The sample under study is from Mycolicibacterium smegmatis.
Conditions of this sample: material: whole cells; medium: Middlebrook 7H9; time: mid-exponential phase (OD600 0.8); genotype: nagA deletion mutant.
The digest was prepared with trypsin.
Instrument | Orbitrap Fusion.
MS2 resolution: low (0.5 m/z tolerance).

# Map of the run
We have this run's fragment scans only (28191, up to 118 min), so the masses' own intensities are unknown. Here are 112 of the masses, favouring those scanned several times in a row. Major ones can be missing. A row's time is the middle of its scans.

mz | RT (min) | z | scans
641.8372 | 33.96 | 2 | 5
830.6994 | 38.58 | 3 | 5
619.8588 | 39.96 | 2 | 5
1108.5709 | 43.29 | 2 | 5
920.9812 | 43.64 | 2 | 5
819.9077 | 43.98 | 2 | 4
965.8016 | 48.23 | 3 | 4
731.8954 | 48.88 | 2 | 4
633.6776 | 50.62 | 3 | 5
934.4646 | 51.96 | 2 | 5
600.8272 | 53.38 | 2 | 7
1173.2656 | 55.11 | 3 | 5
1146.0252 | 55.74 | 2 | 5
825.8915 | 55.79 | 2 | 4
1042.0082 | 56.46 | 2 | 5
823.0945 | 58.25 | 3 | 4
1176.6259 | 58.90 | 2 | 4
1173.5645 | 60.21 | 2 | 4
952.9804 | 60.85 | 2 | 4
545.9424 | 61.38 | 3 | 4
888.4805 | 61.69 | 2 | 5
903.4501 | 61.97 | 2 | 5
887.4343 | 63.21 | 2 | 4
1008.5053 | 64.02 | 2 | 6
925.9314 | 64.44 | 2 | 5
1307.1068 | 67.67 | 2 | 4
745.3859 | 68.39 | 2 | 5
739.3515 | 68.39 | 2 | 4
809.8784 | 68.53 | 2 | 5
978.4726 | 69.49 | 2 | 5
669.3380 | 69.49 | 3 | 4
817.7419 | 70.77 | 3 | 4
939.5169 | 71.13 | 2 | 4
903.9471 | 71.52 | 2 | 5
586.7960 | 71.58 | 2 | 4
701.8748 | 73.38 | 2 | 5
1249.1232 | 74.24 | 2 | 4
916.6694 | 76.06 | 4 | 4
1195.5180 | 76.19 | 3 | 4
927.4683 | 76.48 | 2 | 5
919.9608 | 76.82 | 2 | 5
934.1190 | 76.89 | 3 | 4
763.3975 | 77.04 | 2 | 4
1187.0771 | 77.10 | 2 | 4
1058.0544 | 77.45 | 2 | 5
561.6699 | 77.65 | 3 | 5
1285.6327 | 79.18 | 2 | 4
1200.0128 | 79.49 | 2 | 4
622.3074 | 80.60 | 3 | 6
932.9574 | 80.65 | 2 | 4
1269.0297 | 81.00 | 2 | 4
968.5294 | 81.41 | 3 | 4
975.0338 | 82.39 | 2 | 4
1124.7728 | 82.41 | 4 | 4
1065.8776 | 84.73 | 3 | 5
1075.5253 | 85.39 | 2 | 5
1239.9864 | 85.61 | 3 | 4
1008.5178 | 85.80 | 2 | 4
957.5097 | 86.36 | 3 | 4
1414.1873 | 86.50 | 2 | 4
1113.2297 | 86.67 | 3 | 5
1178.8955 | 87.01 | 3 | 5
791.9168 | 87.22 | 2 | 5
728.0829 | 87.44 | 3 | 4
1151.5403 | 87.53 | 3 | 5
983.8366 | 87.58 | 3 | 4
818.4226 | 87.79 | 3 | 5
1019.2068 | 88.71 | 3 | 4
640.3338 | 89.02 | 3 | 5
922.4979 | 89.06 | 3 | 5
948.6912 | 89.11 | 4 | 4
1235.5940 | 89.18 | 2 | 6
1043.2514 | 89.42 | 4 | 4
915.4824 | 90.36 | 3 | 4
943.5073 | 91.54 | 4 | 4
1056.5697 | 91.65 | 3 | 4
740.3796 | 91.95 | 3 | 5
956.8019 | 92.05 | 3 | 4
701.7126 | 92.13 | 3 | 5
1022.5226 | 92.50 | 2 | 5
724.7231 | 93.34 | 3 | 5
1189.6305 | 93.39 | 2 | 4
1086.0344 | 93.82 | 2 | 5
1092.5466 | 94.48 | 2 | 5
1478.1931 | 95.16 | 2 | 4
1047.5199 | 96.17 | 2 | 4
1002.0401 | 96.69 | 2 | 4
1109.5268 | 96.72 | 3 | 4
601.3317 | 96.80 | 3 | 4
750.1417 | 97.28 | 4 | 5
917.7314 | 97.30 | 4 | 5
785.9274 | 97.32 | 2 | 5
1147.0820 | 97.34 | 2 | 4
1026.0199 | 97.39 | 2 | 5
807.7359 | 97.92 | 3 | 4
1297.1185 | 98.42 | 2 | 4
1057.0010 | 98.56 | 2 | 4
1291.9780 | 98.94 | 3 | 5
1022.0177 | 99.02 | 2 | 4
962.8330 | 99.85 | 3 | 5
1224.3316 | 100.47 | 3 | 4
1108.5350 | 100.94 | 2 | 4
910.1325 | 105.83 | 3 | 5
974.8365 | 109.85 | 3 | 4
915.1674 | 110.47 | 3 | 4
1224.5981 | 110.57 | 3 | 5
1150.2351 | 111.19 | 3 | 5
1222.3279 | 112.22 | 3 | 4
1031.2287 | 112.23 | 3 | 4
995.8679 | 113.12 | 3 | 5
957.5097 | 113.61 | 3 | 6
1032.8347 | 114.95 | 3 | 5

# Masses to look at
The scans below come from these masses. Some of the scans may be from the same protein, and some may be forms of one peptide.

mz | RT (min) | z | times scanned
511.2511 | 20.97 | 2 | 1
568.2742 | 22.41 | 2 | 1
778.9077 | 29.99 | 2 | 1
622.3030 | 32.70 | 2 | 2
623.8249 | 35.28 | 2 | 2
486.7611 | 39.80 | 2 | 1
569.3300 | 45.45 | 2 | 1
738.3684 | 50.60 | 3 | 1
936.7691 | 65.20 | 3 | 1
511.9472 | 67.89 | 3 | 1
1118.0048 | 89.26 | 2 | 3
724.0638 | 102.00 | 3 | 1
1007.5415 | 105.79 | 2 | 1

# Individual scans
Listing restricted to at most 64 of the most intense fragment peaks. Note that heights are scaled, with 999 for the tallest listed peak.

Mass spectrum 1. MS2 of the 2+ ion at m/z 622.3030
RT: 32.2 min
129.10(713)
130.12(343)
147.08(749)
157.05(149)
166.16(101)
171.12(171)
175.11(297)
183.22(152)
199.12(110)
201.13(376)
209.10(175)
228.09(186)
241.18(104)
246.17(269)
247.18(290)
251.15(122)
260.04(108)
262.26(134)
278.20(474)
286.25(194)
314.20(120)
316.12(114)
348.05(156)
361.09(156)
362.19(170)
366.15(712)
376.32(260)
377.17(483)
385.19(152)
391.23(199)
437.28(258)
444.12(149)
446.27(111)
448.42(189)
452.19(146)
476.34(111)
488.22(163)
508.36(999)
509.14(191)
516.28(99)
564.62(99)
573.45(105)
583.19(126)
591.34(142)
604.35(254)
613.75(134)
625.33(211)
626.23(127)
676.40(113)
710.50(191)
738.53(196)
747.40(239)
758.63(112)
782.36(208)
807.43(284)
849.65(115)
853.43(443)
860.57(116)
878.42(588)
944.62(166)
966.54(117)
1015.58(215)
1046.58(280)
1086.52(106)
Possible sequences:
1) DIHATDEAIMK 99%
From: Urocanate hydratase (hutU, A0QRN3)
Matched peaks: 129.10 = y1-H2O, 147.08 = y1, 201.13 = a2, 278.20 = y2, 366.15 = b3, 391.23 = y3, 437.28 = b4, 508.36 = y9^2, 591.34 = y5, 625.33 = a6, 782.36 = b7, 807.43 = y7, 853.43 = b8, 878.42 = y8, 966.54 = b9, 1015.58 = y9

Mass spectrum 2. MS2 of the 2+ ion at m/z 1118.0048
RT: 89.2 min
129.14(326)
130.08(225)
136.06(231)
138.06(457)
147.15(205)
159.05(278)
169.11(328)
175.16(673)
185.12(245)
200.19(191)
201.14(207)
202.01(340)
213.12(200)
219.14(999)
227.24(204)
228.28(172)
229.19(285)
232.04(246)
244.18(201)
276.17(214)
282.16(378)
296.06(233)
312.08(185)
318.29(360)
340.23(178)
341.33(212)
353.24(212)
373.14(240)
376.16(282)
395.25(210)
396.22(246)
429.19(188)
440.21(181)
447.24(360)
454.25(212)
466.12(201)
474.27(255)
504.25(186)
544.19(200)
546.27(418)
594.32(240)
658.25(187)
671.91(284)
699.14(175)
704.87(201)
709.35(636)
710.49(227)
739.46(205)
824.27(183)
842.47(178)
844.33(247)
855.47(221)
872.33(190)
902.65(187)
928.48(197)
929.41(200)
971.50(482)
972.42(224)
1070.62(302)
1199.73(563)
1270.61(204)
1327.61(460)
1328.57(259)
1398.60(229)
Possible sequences:
1) AM(ox)VEFQDAGAEVFDYGNSIR 99%
From: Urocanate hydratase (hutU, A0QRN3)
Matched peaks: 136.06 = imm. Y, 175.16 = y1, 201.14 = b2-H2O, 219.14 = b2, 318.29 = b3, 429.19 = b4-H2O, 447.24 = b4, 546.27 = y5, 594.32 = b5, 709.35 = y6, 710.49 = y6 13C, 824.27 = y7, 971.50 = y8, 972.42 = y8 13C, 1070.62 = y9, 1199.73 = y10, 1270.61 = y11, 1327.61 = y12, 1328.57 = y12 13C, 1398.60 = y13

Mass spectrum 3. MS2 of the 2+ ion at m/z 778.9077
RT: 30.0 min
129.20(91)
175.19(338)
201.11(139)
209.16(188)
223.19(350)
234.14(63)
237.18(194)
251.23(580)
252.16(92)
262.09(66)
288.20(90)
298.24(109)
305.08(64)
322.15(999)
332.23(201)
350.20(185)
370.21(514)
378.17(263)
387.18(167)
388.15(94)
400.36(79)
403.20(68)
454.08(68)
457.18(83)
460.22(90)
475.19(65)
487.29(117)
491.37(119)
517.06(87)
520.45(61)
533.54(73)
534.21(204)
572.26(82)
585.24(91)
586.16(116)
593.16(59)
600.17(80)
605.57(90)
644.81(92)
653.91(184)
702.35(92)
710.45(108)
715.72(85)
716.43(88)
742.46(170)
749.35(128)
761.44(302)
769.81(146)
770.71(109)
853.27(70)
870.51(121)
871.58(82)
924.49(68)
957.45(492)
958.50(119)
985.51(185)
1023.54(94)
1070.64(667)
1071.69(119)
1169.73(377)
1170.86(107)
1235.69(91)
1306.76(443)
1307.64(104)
Possible sequences:
1) HLHVLSQHAPDFR 99%
From: Putative gluconeogenesis factor (MSMEI_3002, I7G8D5)
Matched peaks: 175.19 = y1, 223.19 = a2, 234.14 = b2-NH3, 251.23 = b2, 322.15 = y2, 370.21 = b3-H2O, 487.29 = b4, 534.21 = y4, 653.91 = y11^2, 710.45 = y12^2, 742.46 = y6, 769.81 = parent-H2O^2, 870.51 = y7, 871.58 = y7 13C, 924.49 = a8, 957.45 = y8, 958.50 = y8 13C, 1023.54 = b9, 1070.64 = y9, 1071.69 = y9 13C, 1169.73 = y10, 1170.86 = y10 13C, 1235.69 = b11, 1306.76 = y11, 1307.64 = y11 13C

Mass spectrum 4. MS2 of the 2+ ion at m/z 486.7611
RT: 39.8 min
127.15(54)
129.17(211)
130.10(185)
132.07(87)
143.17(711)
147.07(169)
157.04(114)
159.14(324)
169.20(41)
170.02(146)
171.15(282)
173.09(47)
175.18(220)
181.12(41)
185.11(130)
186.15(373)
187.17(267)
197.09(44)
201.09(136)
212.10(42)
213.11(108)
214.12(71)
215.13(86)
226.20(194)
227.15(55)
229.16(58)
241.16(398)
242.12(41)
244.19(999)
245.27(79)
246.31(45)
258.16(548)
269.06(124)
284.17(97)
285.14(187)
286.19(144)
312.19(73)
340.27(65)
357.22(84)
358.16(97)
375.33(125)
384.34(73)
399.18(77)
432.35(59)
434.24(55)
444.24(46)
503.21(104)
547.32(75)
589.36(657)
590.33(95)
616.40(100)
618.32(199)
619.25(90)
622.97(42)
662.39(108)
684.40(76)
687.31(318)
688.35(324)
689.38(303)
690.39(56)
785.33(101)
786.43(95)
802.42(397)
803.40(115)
Possible sequences:
1) WVALSGDPK 99%
From: Urocanate hydratase (hutU, A0QRN3)
Matched peaks: 129.17 = y1-H2O, 147.07 = y1, 226.20 = y2-H2O, 244.19 = y2, 258.16 = a2, 357.22 = b3, 399.18 = y4-NH3, 503.21 = y5, 616.40 = y6, 687.31 = y7

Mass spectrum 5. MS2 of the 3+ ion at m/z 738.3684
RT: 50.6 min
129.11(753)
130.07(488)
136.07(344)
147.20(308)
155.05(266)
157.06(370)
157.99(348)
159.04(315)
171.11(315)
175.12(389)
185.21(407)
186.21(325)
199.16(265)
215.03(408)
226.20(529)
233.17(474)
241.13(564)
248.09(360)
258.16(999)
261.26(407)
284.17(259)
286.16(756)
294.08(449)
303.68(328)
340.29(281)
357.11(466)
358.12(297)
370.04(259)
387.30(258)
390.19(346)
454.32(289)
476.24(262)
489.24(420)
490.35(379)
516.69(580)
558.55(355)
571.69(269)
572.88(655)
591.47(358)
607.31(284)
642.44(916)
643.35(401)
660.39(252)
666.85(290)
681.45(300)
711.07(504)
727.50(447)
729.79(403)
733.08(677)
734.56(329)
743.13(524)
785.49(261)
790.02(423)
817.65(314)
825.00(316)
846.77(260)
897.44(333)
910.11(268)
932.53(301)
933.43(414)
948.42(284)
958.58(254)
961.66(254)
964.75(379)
Possible sequences:
1) WVALSGDPKDIHATDEAIM(ox)K 90%
From: Urocanate hydratase (hutU, A0QRN3)
Matched peaks: 129.11 = y1-H2O, 147.20 = y1, 258.16 = a2, 286.16 = b2, 294.08 = y2, 357.11 = b3, 572.88 = y10^2, 607.31 = y5, 660.39 = b12^2, 743.13 = y13^2, 964.75 = y18^2

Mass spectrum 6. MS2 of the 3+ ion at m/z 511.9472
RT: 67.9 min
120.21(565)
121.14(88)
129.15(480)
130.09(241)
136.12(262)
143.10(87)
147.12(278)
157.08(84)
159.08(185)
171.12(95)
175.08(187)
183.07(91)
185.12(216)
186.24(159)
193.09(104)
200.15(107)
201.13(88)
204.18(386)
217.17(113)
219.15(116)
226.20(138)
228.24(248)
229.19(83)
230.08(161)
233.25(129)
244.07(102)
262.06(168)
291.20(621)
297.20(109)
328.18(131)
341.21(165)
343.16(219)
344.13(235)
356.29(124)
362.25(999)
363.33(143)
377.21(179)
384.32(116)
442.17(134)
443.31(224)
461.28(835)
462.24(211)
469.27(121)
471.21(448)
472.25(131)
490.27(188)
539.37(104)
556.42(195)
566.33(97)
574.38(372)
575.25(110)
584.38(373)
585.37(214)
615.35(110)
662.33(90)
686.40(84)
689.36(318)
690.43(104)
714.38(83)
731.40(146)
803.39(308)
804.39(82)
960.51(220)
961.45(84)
Possible sequences:
1) DKAGVLFNDLVASGK 99%
From: Urocanate hydratase (hutU, A0QRN3)
Matched peaks: 120.21 = imm. F, 129.15 = y1-H2O, 147.12 = y1, 204.18 = y2, 244.07 = b2, 291.20 = y3, 297.20 = b3-H2O, 362.25 = y4, 363.33 = y4 13C, 443.31 = y5-H2O or a5, 461.28 = y5, 462.24 = y5 13C, 471.21 = b5, 472.25 = b5 13C, 566.33 = b6-H2O, 574.38 = y6, 575.25 = y6 13C, 584.38 = b6, 689.36 = y7, 690.43 = y7 13C, 731.40 = b7, 803.39 = y8, 804.39 = y8 13C, 960.51 = b9, 961.45 = b9 13C

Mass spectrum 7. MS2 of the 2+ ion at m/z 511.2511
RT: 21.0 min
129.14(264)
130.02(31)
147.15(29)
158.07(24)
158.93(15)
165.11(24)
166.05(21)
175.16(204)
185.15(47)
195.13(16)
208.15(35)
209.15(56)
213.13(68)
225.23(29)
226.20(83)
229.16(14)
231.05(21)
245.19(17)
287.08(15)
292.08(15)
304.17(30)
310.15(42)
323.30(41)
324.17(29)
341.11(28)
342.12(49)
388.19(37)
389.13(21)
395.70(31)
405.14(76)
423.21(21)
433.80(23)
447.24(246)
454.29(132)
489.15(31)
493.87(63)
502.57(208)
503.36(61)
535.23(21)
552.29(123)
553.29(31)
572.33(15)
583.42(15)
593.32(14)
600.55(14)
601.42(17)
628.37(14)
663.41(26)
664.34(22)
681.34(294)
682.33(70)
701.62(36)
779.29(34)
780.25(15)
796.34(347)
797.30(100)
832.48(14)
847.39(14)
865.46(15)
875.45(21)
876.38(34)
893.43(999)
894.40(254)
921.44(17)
Possible sequences:
1) KPDEFTER 99%
From: Urocanate hydratase (hutU, A0QRN3)
Matched peaks: 158.07 = y1-NH3, 175.16 = y1, 208.15 = b2-H2O, 209.15 = b2-NH3, 226.20 = b2, 304.17 = y2, 323.30 = b3-H2O, 388.19 = y3-NH3, 405.14 = y3, 447.24 = y7^2, 502.57 = parent-H2O^2, 535.23 = y4-NH3, 552.29 = y4, 553.29 = y4 13C, 663.41 = y5-H2O, 681.34 = y5, 682.33 = y5 13C, 779.29 = y6-NH3, 780.25 = y6-NH3 13C, 796.34 = y6, 797.30 = y6 13C, 847.39 = b7, 875.45 = y7-H2O, 876.38 = y7-NH3, 893.43 = y7, 894.40 = y7 13C

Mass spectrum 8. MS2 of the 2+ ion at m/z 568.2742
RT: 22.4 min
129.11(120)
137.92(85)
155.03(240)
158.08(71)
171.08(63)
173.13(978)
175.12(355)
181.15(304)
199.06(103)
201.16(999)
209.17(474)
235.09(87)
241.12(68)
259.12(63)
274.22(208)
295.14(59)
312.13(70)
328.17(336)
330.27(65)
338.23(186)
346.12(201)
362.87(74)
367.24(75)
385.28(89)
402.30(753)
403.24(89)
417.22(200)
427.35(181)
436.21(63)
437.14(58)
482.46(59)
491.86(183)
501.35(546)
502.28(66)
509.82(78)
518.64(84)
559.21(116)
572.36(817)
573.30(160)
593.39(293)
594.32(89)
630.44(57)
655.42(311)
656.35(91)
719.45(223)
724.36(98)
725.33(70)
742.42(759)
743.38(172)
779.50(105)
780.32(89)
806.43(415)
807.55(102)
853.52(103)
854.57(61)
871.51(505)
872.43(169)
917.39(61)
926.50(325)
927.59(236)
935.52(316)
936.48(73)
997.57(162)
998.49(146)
Possible sequences:
1) AEESM(ox)AVQVR 99%
From: Urocanate hydratase (hutU, A0QRN3)
Matched peaks: 158.08 = y1-NH3, 173.13 = a2, 175.12 = y1, 201.16 = b2, 274.22 = y2, 312.13 = b3-H2O, 330.27 = b3, 385.28 = y3-NH3, 402.30 = y3, 403.24 = y3 13C, 417.22 = b4, 501.35 = y4, 502.28 = y4 13C, 559.21 = parent-H2O^2, 572.36 = y5, 573.30 = y5 13C, 719.45 = y6, 806.43 = y7, 807.55 = y7 13C, 917.39 = y8-H2O, 935.52 = y8, 936.48 = y8 13C

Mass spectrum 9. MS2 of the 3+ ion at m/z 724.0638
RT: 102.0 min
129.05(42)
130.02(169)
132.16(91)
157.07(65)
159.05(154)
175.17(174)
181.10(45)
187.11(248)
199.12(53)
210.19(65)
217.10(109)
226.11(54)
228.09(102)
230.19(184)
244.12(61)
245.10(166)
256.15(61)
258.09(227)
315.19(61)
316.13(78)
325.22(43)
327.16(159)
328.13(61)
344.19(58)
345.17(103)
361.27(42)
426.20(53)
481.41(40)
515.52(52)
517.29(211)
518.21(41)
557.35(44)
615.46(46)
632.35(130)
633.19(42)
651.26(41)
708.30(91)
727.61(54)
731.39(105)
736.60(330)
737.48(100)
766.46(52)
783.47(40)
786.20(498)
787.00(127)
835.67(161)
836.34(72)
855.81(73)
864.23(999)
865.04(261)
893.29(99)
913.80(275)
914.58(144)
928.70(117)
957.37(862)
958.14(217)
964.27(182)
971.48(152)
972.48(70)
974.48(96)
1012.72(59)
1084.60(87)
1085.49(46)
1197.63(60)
Possible sequences:
1) AWSVGVVGNAAEVFPELLRR 99%
From: Urocanate hydratase (hutU, A0QRN3)
Matched peaks: 157.07 = y1-H2O, 159.05 = imm. W, 175.17 = y1, 230.19 = a2, 258.09 = b2, 327.16 = b3-H2O, 345.17 = b3, 515.52 = y8^2, 557.35 = y4, 615.46 = y10^2, 708.30 = y12^2, 736.60 = y13^2, 766.46 = y6-NH3, 783.47 = y6, 786.20 = y14^2, 835.67 = y15^2, 864.23 = y16^2 or b17^2, 913.80 = y17^2, 957.37 = y18^2

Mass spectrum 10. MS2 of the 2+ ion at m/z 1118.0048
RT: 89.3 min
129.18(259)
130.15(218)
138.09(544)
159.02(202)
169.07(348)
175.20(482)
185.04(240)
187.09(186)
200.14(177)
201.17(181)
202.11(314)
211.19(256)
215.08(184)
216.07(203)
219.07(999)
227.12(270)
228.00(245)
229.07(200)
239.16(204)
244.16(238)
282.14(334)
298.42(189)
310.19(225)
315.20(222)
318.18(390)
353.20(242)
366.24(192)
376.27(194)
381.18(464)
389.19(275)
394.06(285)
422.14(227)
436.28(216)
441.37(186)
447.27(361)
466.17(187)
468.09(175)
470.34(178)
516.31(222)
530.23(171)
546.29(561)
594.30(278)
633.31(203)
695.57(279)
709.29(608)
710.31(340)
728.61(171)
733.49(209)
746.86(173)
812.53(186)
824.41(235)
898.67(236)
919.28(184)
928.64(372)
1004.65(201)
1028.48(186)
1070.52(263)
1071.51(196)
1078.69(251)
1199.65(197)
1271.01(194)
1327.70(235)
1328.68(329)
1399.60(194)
The same precursor as scan 2 and at about the same time. The peaks in common include scan 2's b5, y1, y5, y6, y7, y9, y10 and y12.
Possible sequences:
1) AM(ox)VEFQDAGAEVFDYGNSIR 99%
From: Urocanate hydratase (hutU, A0QRN3)
Matched peaks: 175.20 = y1, 201.17 = b2-H2O, 219.07 = b2, 318.18 = b3, 447.27 = b4, 546.29 = y5, 594.30 = b5, 709.29 = y6, 710.31 = y6 13C, 824.41 = y7, 1070.52 = y9, 1071.51 = y9 13C, 1199.65 = y10, 1327.70 = y12

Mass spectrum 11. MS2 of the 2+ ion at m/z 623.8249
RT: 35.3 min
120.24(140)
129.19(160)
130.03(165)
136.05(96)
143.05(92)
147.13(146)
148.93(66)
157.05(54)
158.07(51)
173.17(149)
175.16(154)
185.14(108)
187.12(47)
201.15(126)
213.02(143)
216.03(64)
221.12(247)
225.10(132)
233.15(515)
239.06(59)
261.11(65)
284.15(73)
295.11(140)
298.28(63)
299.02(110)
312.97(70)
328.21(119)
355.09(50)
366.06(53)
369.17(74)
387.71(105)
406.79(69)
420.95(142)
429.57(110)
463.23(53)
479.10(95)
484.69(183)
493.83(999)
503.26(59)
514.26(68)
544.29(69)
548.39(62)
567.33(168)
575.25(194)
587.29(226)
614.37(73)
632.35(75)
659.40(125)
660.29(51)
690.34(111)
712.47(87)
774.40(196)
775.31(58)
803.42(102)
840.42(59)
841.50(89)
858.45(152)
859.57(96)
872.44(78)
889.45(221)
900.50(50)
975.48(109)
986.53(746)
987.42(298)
Possible sequences:
1) LFPDDDRLQK 99%
From: Urocanate hydratase (hutU, A0QRN3)
Matched peaks: 120.24 = imm. F, 147.13 = y1, 233.15 = a2, 261.11 = b2, 387.71 = y6^2, 493.83 = y8^2, 544.29 = y4, 567.33 = y9^2, 659.40 = y5, 660.29 = y5 13C, 774.40 = y6, 775.31 = y6 13C, 872.44 = y7-NH3, 889.45 = y7, 986.53 = y8, 987.42 = y8 13C

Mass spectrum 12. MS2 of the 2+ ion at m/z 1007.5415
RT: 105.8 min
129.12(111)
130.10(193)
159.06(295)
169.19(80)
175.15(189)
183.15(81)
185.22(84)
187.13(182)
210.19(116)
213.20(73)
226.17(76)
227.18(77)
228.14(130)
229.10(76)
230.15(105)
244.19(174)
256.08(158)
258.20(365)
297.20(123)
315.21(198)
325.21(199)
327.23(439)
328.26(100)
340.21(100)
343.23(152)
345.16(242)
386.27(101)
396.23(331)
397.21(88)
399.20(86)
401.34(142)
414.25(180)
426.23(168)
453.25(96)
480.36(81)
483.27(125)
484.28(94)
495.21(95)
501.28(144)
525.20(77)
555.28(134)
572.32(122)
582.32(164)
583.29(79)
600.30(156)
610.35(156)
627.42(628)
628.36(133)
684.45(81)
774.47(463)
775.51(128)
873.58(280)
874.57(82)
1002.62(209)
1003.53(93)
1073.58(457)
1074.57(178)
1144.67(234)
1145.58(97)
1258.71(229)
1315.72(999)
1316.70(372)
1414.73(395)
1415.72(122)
Relative to scan 9, the neutral mass is about 156.10 Da lighter. Recurring here: scan 9's b2, b3 and y1. Moved by the same mass: scan 9's y4 to 401.34 (y3 here), y6 to 627.42 (y5 here).
Possible sequences:
1) AWSVGVVGNAAEVFPELLR 99%
From: Urocanate hydratase (hutU, A0QRN3)
Matched peaks: 159.06 = imm. W, 175.15 = y1, 230.15 = a2, 258.20 = b2, 327.23 = b3-H2O, 345.16 = b3, 401.34 = y3, 426.23 = b4-H2O, 483.27 = b5-H2O, 501.28 = b5, 572.32 = a6, 582.32 = b6-H2O, 600.30 = b6, 610.35 = y5-NH3, 627.42 = y5, 628.36 = y5 13C, 774.47 = y6, 775.51 = y6 13C, 873.58 = y7, 874.57 = y7 13C, 1002.62 = y8, 1003.53 = y8 13C, 1073.58 = y9, 1074.57 = y9 13C, 1144.67 = y10, 1145.58 = y10 13C, 1258.71 = y11, 1315.72 = y12, 1316.70 = y12 13C, 1414.73 = y13, 1415.72 = y13 13C

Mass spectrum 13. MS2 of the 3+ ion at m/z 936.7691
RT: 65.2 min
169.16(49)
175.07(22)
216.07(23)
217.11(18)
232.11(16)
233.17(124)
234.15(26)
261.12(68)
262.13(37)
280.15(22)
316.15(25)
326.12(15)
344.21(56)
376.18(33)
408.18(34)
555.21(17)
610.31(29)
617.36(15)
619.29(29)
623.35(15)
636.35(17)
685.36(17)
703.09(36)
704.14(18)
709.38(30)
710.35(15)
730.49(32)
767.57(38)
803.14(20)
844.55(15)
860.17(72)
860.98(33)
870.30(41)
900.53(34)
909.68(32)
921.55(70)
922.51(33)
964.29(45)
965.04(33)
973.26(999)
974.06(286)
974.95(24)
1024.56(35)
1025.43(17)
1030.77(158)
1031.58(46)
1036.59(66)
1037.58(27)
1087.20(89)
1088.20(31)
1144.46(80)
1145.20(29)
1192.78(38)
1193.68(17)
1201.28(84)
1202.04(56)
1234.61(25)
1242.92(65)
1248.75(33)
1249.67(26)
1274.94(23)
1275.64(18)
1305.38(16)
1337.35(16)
Possible sequences:
1) M(ox)LM(ox)NNLDPENAERPDDLVVYGGTGR 99%
From: Urocanate hydratase (hutU, A0QRN3)
Matched peaks: 175.07 = y1, 233.17 = a2, 261.12 = b2, 316.15 = y3-NH3, 408.18 = b3, 610.31 = y6, 619.29 = b5-NH3, 709.38 = y7, 710.35 = y7 13C, 767.57 = y14^2, 803.14 = y15^2, 860.17 = y16^2, 921.55 = y9, 922.51 = y9 13C, 973.26 = y18^2, 1030.77 = y19^2, 1036.59 = y10, 1037.58 = y10 13C, 1087.20 = y20^2, 1201.28 = y22^2 or b21-H2O^2, 1248.75 = y12, 1249.67 = y12 13C

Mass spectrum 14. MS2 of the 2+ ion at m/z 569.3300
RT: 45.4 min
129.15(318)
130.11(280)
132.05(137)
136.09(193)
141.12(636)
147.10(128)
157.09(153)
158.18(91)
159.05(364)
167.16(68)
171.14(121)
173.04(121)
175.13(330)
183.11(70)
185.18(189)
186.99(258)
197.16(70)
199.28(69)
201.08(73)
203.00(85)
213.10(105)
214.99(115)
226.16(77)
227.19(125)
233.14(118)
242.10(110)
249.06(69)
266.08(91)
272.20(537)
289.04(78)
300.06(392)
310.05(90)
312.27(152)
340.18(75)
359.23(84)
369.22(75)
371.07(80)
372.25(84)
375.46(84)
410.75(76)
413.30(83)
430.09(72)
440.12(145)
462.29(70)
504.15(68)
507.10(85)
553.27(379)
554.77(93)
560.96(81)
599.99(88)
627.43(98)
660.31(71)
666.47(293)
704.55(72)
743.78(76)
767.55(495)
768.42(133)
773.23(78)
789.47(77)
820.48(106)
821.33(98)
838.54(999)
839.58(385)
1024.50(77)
Possible sequences:
1) LWATIIQHR 99%
From: Putative gluconeogenesis factor (MSMEI_3002, I7G8D5)
Matched peaks: 157.09 = y1-H2O, 159.05 = imm. W, 175.13 = y1, 272.20 = a2, 300.06 = b2, 312.27 = y2, 371.07 = b3, 410.75 = y7-H2O^2, 440.12 = y3, 553.27 = y4, 666.47 = y5, 767.55 = y6, 768.42 = y6 13C, 820.48 = y7-H2O, 838.54 = y7, 839.58 = y7 13C, 1024.50 = y8

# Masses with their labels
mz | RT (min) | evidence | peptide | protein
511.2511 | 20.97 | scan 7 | KPDEFTER | hutU
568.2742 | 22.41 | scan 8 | AEESM(ox)AVQVR | hutU
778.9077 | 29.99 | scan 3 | HLHVLSQHAPDFR | Putative gluconeogenesis factor (I7G8D5)
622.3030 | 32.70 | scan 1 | DIHATDEAIMK | hutU
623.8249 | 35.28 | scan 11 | LFPDDDRLQK | hutU
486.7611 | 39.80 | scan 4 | WVALSGDPK | hutU
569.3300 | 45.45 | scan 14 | LWATIIQHR | Putative gluconeogenesis factor (I7G8D5)
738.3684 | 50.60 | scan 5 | WVALSGDPKDIHATDEAIM(ox)K | hutU
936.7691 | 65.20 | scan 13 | M(ox)LM(ox)NNLDPENAERPDDLVVYGGTGR | hutU
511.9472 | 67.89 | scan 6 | DKAGVLFNDLVASGK | hutU
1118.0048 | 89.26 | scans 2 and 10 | AM(ox)VEFQDAGAEVFDYGNSIR | hutU
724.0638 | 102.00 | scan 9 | AWSVGVVGNAAEVFPELLRR | hutU
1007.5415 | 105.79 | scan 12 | AWSVGVVGNAAEVFPELLR | hutU

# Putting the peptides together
- Scans 1, 2, 4, 5, 6, 7, 8, 9, 10, 11, 12 and 13: 11 peptides of Urocanate hydratase (hutU, A0QRN3). These scans cover residues 28-52, 230-249, 285-322, 357-386 and 413-427 of its 552 residues.
- Scans 3 and 14: 2 peptides of Putative gluconeogenesis factor (MSMEI_3002, I7G8D5). These scans cover residues 72-80 and 242-254 of its 354 residues.